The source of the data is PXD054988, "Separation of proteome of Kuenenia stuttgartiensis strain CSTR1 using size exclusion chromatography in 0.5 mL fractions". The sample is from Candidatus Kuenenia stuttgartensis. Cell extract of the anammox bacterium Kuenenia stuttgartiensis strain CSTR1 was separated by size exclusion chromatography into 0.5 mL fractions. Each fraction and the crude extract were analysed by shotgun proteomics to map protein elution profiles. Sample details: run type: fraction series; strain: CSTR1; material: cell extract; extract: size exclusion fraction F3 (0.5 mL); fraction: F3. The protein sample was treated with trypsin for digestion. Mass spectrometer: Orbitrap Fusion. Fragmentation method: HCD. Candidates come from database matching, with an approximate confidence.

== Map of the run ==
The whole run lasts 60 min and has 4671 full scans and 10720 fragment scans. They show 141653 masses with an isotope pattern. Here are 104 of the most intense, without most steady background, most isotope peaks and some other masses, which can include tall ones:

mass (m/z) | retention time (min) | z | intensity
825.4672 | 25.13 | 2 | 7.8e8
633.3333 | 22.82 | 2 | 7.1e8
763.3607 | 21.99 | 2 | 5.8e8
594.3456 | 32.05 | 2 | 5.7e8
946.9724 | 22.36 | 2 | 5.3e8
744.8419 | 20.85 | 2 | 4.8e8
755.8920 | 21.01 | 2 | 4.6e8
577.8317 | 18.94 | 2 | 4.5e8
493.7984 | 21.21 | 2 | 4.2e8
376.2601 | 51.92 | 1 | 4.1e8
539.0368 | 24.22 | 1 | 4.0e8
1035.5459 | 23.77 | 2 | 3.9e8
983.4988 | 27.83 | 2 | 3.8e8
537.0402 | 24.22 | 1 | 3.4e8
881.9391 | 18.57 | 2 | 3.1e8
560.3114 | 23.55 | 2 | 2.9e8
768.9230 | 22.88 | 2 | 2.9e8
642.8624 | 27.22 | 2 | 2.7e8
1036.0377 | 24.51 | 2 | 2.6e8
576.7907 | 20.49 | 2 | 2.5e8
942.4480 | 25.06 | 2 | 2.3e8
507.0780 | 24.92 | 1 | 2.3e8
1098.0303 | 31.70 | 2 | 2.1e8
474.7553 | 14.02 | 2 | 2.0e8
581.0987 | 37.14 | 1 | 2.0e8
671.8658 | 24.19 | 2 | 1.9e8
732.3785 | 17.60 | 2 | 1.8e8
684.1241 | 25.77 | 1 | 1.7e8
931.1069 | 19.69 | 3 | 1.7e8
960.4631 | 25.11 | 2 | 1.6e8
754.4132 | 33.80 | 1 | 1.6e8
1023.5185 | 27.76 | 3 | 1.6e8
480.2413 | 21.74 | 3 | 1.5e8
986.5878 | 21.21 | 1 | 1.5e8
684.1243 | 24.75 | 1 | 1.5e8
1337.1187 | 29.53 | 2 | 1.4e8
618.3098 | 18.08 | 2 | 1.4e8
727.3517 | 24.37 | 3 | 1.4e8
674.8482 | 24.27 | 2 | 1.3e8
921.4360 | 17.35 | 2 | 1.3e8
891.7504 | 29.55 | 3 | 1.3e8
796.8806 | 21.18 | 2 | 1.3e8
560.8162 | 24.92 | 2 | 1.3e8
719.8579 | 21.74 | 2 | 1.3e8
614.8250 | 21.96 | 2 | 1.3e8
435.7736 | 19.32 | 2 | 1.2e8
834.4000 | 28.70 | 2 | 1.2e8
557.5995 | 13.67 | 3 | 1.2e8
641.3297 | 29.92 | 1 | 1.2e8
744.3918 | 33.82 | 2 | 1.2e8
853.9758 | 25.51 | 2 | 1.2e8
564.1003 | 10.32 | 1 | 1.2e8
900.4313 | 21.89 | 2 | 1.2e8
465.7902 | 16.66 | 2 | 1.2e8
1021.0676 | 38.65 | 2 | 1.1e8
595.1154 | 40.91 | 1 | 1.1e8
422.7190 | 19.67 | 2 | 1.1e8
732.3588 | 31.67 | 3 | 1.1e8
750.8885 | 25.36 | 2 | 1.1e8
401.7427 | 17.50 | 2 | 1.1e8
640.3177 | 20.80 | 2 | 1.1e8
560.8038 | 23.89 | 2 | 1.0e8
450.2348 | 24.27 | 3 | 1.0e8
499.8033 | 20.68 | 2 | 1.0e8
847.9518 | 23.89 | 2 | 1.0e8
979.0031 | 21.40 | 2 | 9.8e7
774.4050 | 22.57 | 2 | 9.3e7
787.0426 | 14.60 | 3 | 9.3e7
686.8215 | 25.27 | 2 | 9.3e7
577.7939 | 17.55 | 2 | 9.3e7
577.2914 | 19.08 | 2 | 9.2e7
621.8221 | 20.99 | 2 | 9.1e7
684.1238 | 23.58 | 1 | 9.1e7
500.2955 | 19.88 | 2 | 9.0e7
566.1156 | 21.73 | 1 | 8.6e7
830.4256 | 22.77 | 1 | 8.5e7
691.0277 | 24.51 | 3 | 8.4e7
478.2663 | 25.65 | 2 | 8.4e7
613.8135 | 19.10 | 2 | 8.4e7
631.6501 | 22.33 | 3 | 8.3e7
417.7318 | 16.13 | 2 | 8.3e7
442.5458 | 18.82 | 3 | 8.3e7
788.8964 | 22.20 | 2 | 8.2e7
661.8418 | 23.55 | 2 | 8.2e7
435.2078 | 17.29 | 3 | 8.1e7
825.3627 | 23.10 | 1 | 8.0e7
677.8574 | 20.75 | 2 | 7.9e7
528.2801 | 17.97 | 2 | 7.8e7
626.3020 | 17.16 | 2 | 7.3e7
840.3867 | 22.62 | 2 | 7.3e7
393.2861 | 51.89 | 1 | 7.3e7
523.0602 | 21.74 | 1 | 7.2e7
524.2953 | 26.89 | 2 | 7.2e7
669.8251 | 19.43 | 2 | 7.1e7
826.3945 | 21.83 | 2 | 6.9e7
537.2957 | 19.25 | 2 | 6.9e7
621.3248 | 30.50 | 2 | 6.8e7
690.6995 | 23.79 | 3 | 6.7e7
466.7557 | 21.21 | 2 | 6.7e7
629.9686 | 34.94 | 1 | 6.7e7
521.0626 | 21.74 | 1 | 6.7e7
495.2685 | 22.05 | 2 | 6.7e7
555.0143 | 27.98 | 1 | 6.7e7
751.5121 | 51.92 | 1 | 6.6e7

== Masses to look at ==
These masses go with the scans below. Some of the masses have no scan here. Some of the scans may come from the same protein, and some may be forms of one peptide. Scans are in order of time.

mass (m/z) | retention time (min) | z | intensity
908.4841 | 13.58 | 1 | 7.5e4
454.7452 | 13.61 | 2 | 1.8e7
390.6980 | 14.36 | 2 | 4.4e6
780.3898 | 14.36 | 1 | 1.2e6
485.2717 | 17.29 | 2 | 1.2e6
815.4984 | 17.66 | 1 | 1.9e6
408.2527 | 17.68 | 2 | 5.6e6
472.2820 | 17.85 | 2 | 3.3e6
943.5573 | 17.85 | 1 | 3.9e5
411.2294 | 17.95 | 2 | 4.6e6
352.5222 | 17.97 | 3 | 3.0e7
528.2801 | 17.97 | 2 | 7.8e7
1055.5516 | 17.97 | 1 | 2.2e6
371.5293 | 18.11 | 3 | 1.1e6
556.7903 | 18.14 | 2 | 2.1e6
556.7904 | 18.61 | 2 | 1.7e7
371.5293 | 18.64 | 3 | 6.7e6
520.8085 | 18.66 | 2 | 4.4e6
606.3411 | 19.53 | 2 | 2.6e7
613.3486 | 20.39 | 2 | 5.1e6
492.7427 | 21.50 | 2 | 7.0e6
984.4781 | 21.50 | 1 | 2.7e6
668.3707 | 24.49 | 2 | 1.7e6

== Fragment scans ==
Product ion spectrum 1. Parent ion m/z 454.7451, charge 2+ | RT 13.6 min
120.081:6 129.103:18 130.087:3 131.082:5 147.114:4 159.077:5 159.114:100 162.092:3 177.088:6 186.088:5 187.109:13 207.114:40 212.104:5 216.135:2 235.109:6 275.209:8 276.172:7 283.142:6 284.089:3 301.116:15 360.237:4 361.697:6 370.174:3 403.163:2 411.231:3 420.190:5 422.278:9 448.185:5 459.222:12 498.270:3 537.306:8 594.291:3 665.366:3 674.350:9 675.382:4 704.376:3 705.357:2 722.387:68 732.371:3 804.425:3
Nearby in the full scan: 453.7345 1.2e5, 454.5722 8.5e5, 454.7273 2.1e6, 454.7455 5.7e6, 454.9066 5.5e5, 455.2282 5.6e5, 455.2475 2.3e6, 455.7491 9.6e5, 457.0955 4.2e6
Sequences that fit:
1) SVGQDFKK (99%)
Protein: DNA-binding protein HU-alpha (hup, Q1Q4Q2, Kuenenia stuttgartiensis)
Marked peaks:
  159.11 a2
  722.39 y6
  129.10 y1-H2O
  301.12 int(GQD)
  187.11 b2
  422.28 y3
  537.31 y4
  275.21 y2
  276.17 int(FK)
  361.70 y6 2+
  120.08 imm. F
  186.09 int(GQ)
  448.19 int(GQDF)
  147.11 y1
  804.43 y7-NH3
  704.38 y6-H2O
  130.09 y1-NH3
  411.23 y7 2+
  665.37 y5
  705.36 y6-NH3
  216.14 a3

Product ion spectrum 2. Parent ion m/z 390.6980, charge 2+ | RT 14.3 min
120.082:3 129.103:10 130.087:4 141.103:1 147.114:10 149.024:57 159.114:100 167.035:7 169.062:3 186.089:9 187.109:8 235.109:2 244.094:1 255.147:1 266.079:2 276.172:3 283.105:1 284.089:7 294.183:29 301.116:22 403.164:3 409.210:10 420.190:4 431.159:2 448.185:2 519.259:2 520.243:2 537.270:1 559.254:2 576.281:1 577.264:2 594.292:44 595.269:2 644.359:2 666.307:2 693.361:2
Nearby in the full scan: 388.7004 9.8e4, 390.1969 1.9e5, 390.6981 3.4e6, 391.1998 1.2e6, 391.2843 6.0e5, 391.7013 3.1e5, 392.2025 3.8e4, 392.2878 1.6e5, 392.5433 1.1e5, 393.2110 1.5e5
Against scan 1, this peptide measures about 128.09 Da lighter. The peaks in common include scan 1's b2 and y1. Moved by the same mass: scan 1's y3 to 294.18 (y2 here), y4 to 409.21 (y3 here), y5 to 537.27 (y4 here), y6 to 594.29 (y5 here).
Sequences that fit:
1) SVGQDFK (99%)
Protein: DNA-binding protein HU-alpha (hup, Q1Q4Q2, Kuenenia stuttgartiensis)
Marked peaks:
  159.11 a2
  594.29 y5
  294.18 y2
  301.12 int(GQD)
  409.21 y3
  129.10 y1-H2O
  147.11 y1
  186.09 int(GQ)
  187.11 b2
  130.09 y1-NH3
  276.17 y2-H2O
  120.08 imm. F
  520.24 y4-NH3
  448.19 int(GQDF)
  693.36 y6
  577.26 y5-NH3
  519.26 y4-H2O
  537.27 y4
  576.28 y5-H2O
  244.09 int(QD)

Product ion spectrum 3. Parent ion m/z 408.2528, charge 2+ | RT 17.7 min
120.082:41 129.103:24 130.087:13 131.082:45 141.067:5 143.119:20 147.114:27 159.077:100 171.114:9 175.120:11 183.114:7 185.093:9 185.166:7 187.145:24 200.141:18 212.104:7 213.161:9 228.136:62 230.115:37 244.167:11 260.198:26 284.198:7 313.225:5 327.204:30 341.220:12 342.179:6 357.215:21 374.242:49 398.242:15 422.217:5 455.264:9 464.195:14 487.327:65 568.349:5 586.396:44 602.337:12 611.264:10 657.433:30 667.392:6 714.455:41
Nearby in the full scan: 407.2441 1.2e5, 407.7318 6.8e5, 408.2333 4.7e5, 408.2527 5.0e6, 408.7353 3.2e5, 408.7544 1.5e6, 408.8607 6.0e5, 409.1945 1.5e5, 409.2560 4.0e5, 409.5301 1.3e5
Sequences that fit:
1) TGAVINIK (99%)
Protein: DNA-binding protein HU-alpha (hup, Q1Q4Q2, Kuenenia stuttgartiensis)
Marked peaks:
  159.08 b2
  487.33 y4
  228.14 int(IN)
  374.24 y3
  131.08 a2
  586.40 y5
  714.46 y7
  230.12 b3
  657.43 y6
  327.20 int(VIN)
  147.11 y1
  260.20 y2
  129.10 y1-H2O
  357.22 y3-NH3
  143.12 int(AV-CO)
  200.14 int(IN-CO)
  398.24 int(AVIN)
  130.09 y1-NH3
  341.22 int(INI)
  244.17 y4 2+
  213.16 int(VI)
  171.11 int(AV)
  185.17 int(VI-CO)
  284.20 int(AVI)
  212.10 b3-H2O
  141.07 b2-H2O

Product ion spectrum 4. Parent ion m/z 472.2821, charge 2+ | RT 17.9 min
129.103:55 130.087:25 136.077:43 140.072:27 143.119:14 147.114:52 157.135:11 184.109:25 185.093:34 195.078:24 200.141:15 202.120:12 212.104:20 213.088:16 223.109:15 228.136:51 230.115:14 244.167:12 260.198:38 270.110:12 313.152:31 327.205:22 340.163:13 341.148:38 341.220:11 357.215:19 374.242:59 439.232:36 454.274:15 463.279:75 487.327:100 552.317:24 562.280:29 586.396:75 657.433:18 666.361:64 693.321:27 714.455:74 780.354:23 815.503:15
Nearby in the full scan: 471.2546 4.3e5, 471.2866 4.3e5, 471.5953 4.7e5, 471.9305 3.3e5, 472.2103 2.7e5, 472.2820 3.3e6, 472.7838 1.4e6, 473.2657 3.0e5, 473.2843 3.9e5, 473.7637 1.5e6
Compared with scan 3, this peptide measures about 128.06 Da heavier. Shared peaks include that scan's y1, y2, y3, y4, y4 2+, y5, y6 and y7.
Sequences that fit:
1) QTGAVINIK (99%)
Protein: DNA-binding protein HU-alpha (hup, Q1Q4Q2, Kuenenia stuttgartiensis)
Marked peaks:
  487.33 y4
  463.28 p-H2O 2+
  586.40 y5
  714.46 y7
  666.36 b7-H2O
  374.24 y3
  129.10 y1-H2O
  147.11 y1
  228.14 int(IN)
  341.15 b4-NH3
  260.20 y2
  439.23 b5-H2O
  130.09 y1-NH3
  552.32 b6-H2O
  327.21 int(VIN)
  212.10 b2-H2O
  357.22 y3-NH3
  657.43 y6
  213.09 b2-NH3
  200.14 int(IN-CO)
  815.50 y8
  230.12 b2
  340.16 b4-H2O
  244.17 y4 2+
  270.11 b3-NH3
  202.12 a2
  341.22 int(INI)

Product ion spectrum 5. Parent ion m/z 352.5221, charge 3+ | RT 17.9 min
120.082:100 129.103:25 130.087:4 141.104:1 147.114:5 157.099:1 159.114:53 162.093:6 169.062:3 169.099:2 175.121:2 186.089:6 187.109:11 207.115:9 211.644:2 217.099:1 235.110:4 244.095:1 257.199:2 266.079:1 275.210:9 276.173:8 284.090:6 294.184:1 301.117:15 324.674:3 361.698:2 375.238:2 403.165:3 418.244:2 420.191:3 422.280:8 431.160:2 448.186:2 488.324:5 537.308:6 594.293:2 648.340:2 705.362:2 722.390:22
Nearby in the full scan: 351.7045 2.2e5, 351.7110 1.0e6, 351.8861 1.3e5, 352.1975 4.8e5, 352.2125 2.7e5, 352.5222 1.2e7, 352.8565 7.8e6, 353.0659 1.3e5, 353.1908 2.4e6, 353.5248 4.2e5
Relative to scan 1, the neutral mass is about 147.07 Da heavier. Recurring here: scan 1's y1, y2, y3, y4, y6 and y6 2+.
Sequences that fit:
1) FSVGQDFKK (99%)
Protein: DNA-binding protein HU-alpha (hup, Q1Q4Q2, Kuenenia stuttgartiensis)
Marked peaks:
  120.08 imm. F
  159.11 int(SV-CO)
  129.10 y1-H2O
  722.39 y6
  301.12 int(GQD)
  187.11 int(SV)
  207.12 a2
  275.21 y2
  422.28 y3
  276.17 int(FK)
  186.09 int(GQ)
  537.31 y4
  147.11 y1
  235.11 b2
  130.09 y1-NH3
  324.67 y5-NH3 2+
  257.20 y2-H2O
  705.36 y6-NH3
  448.19 int(GQDF)
  169.10 int(SV-H2O)
  361.70 y6 2+
  211.64 y3 2+
  648.34 y5-NH3
  157.10 int(VG)
  244.10 int(QD)
  217.10 b2-H2O

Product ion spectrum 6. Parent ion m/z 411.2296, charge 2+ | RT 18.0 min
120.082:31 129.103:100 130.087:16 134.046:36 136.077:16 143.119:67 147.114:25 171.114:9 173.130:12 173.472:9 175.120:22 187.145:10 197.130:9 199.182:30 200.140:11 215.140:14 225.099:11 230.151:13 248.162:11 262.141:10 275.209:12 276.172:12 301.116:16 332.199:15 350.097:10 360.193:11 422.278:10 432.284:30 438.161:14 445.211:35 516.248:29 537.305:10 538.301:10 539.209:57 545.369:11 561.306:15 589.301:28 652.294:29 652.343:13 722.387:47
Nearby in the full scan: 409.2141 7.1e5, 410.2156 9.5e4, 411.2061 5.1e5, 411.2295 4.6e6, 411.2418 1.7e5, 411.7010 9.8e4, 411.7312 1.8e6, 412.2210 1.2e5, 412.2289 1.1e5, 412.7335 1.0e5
Relative to scan 1, the neutral mass is about 87.03 Da lighter. Recurring here: scan 1's y1, y2, y3, y4 and y6.
Sequences that fit:
1) VGQDFKK (99%)
Protein: DNA-binding protein HU-alpha (hup, Q1Q4Q2, Kuenenia stuttgartiensis)
Marked peaks:
  129.10 a2
  722.39 y6
  120.08 imm. F
  147.11 y1
  130.09 y1-NH3
  301.12 int(GQD)
  275.21 y2
  537.31 y4
  422.28 y3

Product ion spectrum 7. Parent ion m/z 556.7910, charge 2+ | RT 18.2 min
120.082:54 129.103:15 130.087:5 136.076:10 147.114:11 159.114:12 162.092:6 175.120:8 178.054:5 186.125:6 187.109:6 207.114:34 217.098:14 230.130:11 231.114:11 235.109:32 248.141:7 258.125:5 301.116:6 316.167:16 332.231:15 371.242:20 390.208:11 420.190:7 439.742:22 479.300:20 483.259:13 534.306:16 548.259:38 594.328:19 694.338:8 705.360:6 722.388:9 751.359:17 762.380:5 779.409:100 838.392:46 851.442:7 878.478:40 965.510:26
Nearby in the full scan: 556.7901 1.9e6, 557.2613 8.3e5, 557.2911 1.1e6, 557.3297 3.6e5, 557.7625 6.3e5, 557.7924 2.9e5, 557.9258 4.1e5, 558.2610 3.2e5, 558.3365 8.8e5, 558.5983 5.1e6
Relative to scan 5, this peptide measures about 57.02 Da heavier. Recurring here: that scan's b2 and y1. Moved by the same mass, divided by the ion's charge: scan 5's y2 to 332.23, y3 to 479.30, y4 to 594.33, y6 to 779.41, y6 2+ to 390.21.
Sequences that fit:
1) FSVGQDFK(+57.02)K (90%)
Protein: DNA-binding protein HU-alpha (hup, Q1Q4Q2, Kuenenia stuttgartiensis)
Marked peaks:
  779.41 y6
  120.08 imm. F
  878.48 y7
  207.11 a2
  235.11 b2
  965.51 y8
  439.74 y7 2+
  479.30 y3
  594.33 y4
  316.17 b3-H2O
  129.10 y1-H2O
  332.23 y2
  217.10 b2-H2O
  483.26 y8 2+
  159.11 int(SV-CO)
  147.11 y1
  390.21 y6 2+
  722.39 y5
  705.36 y5-NH3
  301.12 int(GQD)
  187.11 int(SV)
  762.38 y6-NH3
  130.09 y1-NH3

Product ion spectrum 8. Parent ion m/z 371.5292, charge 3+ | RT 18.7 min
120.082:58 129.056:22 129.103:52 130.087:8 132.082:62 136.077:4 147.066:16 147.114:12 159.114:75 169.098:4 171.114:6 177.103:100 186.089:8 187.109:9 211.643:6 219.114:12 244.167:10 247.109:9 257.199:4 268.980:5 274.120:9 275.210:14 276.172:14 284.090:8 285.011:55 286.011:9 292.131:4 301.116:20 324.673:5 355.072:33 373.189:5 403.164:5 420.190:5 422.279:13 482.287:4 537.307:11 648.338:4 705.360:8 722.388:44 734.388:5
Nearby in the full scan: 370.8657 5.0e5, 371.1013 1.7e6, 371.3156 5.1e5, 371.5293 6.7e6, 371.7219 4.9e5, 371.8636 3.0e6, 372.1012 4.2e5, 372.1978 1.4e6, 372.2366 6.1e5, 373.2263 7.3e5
Against scan 5, this peptide measures about 57.02 Da heavier. The peaks in common include scan 5's y1, y2, y3, y3 2+, y4 and y6. Shifted by that mass: scan 5's b2 to 292.13.
Sequences that fit:
1) (+57.02)-FSVGQDFKK (70%)
Protein: DNA-binding protein HU-alpha (hup, Q1Q4Q2, Kuenenia stuttgartiensis), if the peptide is right
Marked peaks:
  177.10 a1
  120.08 imm. F
  129.10 y1-H2O
  722.39 y6
  301.12 int(GQD)
  275.21 y2
  422.28 y3
  147.11 y1
  537.31 y4
  274.12 b2-H2O
  130.09 y1-NH3
  705.36 y6-NH3
  211.64 y3 2+
  373.19 b3-H2O
  324.67 y5-NH3 2+
  292.13 b2
  648.34 y5-NH3
  257.20 y2-H2O

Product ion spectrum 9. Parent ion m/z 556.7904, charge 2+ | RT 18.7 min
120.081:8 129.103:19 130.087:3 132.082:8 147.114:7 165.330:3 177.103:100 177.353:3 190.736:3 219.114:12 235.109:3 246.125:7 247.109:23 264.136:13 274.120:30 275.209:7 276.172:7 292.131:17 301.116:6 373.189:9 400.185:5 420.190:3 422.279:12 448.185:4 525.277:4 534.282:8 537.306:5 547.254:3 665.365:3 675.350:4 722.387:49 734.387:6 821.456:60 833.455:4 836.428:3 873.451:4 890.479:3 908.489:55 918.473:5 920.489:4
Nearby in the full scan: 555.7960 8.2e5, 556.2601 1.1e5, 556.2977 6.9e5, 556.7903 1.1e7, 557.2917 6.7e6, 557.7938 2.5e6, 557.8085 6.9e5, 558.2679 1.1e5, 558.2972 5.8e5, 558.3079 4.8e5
Compared with scan 5, this peptide measures about 57.02 Da heavier. The peaks in common include that scan's y1, y2, y3, y4 and y6. Shifted by that mass: scan 5's b2 to 292.13.
Sequences that fit:
1) (+57.02)-FSVGQDFKK (80%)
Protein: DNA-binding protein HU-alpha (hup, Q1Q4Q2, Kuenenia stuttgartiensis), if the peptide is right
Marked peaks:
  177.10 a1
  821.46 y7
  908.49 y8
  722.39 y6
  274.12 b2-H2O
  129.10 y1-H2O
  292.13 b2
  264.14 a2
  422.28 y3
  373.19 b3-H2O
  120.08 imm. F
  147.11 y1
  276.17 int(FK)
  275.21 y2
  301.12 int(GQD)
  537.31 y4
  400.19 int(VGQD)
  448.19 int(GQDF)
  130.09 y1-NH3
  890.48 y8-H2O
  665.37 y5

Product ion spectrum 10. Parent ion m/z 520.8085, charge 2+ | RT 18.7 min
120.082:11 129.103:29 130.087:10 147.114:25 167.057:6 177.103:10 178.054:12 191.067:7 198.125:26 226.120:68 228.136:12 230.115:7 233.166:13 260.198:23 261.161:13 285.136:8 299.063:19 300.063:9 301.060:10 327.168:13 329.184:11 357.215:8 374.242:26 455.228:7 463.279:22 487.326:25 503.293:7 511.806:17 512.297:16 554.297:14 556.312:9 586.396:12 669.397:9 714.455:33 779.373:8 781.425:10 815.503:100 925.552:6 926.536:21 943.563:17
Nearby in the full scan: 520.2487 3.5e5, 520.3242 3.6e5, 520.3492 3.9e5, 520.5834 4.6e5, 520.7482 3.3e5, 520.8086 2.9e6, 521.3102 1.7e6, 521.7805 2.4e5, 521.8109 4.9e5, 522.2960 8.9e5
Relative to scan 4, this peptide measures about 97.05 Da heavier. The peaks in common include that scan's y1, y2, y3, y4, y5, y7 and y8. Moved by the same mass: that scan's b2 to 327.17 (b3 here).
Sequences that fit:
1) PQTGAVINIK (99%)
Protein: DNA-binding protein HU-alpha (hup, Q1Q4Q2, Kuenenia stuttgartiensis)
Marked peaks:
  815.50 y8
  226.12 b2
  714.46 y7
  129.10 y1-H2O
  374.24 y3
  198.13 a2
  147.11 y1
  487.33 y4
  260.20 y2
  463.28 y9-H2O 2+
  926.54 y9-NH3
  943.56 y9
  511.81 p-H2O 2+
  512.30 p-NH3 2+
  554.30 b6
  327.17 b3
  586.40 y5
  228.14 int(IN)
  329.18 int(TGAV)
  130.09 y1-NH3
  781.43 b8
  357.22 y3-NH3
  230.12 int(QT)
  455.23 b5
  925.55 y9-H2O

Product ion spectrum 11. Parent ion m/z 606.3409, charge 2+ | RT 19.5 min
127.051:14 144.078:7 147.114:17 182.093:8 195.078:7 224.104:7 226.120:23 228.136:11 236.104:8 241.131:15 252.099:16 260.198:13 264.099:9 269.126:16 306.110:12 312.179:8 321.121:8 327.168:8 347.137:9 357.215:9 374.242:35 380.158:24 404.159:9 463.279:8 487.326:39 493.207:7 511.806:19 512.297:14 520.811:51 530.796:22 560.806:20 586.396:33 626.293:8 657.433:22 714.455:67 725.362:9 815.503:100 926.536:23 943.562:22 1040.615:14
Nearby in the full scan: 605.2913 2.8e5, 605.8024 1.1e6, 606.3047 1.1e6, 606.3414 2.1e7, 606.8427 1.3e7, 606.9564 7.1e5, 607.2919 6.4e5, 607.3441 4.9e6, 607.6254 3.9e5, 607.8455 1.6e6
Compared with scan 10, this peptide measures about 171.06 Da heavier. Recurring here: scan 10's y1, y2, y3, y4, y5, y7, y8 and y9. Moved by the same mass: that scan's b5 to 626.29 (b6 here), b6 to 725.36 (b7 here).
Sequences that fit:
1) (+57.02)-NPQTGAVINIK (80%)
Protein: DNA-binding protein HU-alpha (hup, Q1Q4Q2, Kuenenia stuttgartiensis), if the peptide is right
Marked peaks:
  815.50 y8
  714.46 y7
  520.81 y10 2+
  487.33 y4
  374.24 y3
  586.40 y5
  380.16 b3-NH3
  926.54 y9-NH3
  226.12 int(PQ)
  657.43 y6
  943.56 y9
  511.81 y10-H2O 2+
  147.11 y1
  252.10 b2-NH3
  269.13 b2
  241.13 a2
  512.30 y10-NH3 2+
  1040.62 y10
  260.20 y2
  228.14 int(IN)
  725.36 b7
  357.22 y3-NH3
  463.28 y9-H2O 2+
  626.29 b6
  327.17 int(PQT)
  144.08 a1

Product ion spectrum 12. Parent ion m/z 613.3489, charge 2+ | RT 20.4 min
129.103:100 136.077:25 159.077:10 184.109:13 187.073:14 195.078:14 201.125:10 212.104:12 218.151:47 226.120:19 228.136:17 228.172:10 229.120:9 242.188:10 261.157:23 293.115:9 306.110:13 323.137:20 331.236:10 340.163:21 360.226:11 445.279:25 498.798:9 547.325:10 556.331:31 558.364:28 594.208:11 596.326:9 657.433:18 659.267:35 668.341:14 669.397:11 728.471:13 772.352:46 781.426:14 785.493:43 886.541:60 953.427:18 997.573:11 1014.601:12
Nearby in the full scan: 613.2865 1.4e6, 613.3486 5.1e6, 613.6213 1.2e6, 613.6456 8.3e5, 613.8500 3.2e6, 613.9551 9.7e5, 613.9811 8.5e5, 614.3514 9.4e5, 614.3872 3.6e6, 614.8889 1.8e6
Sequences that fit:
1) NPQTGAVINIKA (99%)
Protein: DNA-binding protein HU-alpha (hup, Q1Q4Q2, Kuenenia stuttgartiensis)
Marked peaks:
  886.54 y9
  218.15 y2
  785.49 y8
  556.33 y11 2+
  558.36 y5
  445.28 y4
  340.16 b3
  323.14 b3-NH3
  226.12 int(PQ)
  657.43 y6
  228.14 int(IN)
  781.43 b8
  668.34 b7
  195.08 b2-NH3
  184.11 a2
  728.47 y7
  1014.60 y10
  212.10 b2
  997.57 y10-NH3
  547.33 y11-H2O 2+
  201.13 y2-NH3
  242.19 int(IK)
  331.24 y3
  159.08 int(TG)
  498.80 y10-H2O 2+

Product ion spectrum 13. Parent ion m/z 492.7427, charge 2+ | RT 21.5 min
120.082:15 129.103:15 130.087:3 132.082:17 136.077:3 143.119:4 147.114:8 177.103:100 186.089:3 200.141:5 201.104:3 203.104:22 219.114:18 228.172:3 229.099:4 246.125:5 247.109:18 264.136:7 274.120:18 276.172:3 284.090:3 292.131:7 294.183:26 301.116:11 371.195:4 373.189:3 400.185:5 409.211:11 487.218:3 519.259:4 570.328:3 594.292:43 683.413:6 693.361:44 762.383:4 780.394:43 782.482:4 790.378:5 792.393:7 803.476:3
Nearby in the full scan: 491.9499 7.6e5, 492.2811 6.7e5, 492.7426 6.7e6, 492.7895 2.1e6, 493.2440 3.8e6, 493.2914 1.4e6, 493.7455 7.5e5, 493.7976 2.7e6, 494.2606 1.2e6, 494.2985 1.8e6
Compared with scan 2, the neutral mass is about 204.09 Da heavier. The peaks in common include scan 2's y1, y2, y3, y5 and y6.
Sequences that fit:
1) (+57.02)-FSVGQDFK (85%)
Protein: DNA-binding protein HU-alpha (hup, Q1Q4Q2, Kuenenia stuttgartiensis)
Marked peaks:
  177.10 a1
  693.36 y6
  780.39 y7
  594.29 y5
  294.18 y2
  274.12 b2-H2O
  129.10 y1-H2O
  120.08 imm. F
  301.12 int(GQD)
  409.21 y3
  147.11 y1
  292.13 b2
  264.14 a2
  400.19 int(VGQD)
  762.38 y7-H2O
  519.26 y4-H2O
  373.19 b3-H2O
  186.09 int(GQ)
  130.09 y1-NH3
  276.17 y2-H2O

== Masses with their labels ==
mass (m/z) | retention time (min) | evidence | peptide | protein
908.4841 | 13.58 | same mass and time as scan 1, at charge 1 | SVGQDFKK | hup
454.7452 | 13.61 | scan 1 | SVGQDFKK | hup
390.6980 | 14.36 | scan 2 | SVGQDFK | hup
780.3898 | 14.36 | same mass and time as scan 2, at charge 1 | SVGQDFK | hup
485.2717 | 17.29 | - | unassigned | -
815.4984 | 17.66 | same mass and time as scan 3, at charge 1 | TGAVINIK | hup
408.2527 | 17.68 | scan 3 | TGAVINIK | hup
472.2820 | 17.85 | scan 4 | QTGAVINIK | hup
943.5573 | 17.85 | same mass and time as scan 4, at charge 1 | QTGAVINIK | hup
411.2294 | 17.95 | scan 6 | VGQDFKK | hup
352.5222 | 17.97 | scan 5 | FSVGQDFKK | hup
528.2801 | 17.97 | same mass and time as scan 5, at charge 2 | FSVGQDFKK | hup
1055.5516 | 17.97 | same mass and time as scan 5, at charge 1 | FSVGQDFKK | hup
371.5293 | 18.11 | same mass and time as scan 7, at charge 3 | FSVGQDFK(+57.02)K | hup
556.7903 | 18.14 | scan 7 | FSVGQDFK(+57.02)K | hup
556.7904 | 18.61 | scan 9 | (+57.02)-FSVGQDFKK (uncertain) | hup, if the peptide is right
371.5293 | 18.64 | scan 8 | (+57.02)-FSVGQDFKK (uncertain) | hup, if the peptide is right
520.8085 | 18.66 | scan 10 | PQTGAVINIK | hup
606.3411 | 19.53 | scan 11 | (+57.02)-NPQTGAVINIK (uncertain) | hup, if the peptide is right
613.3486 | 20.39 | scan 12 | NPQTGAVINIKA | hup
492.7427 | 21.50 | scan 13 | (+57.02)-FSVGQDFK | hup
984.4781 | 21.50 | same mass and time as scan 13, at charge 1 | (+57.02)-FSVGQDFK | hup
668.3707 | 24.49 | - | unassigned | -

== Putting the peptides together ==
- Scans 1, 2, 3, 4, 5, 6, 7, 10, 12 and 13: 9 peptides of DNA-binding protein HU-alpha (hup, Q1Q4Q2, Kuenenia stuttgartiensis). These scans cover residues 62-73 and 79-87 of its 103 residues. Scans 8, 9 and 11 may belong here too.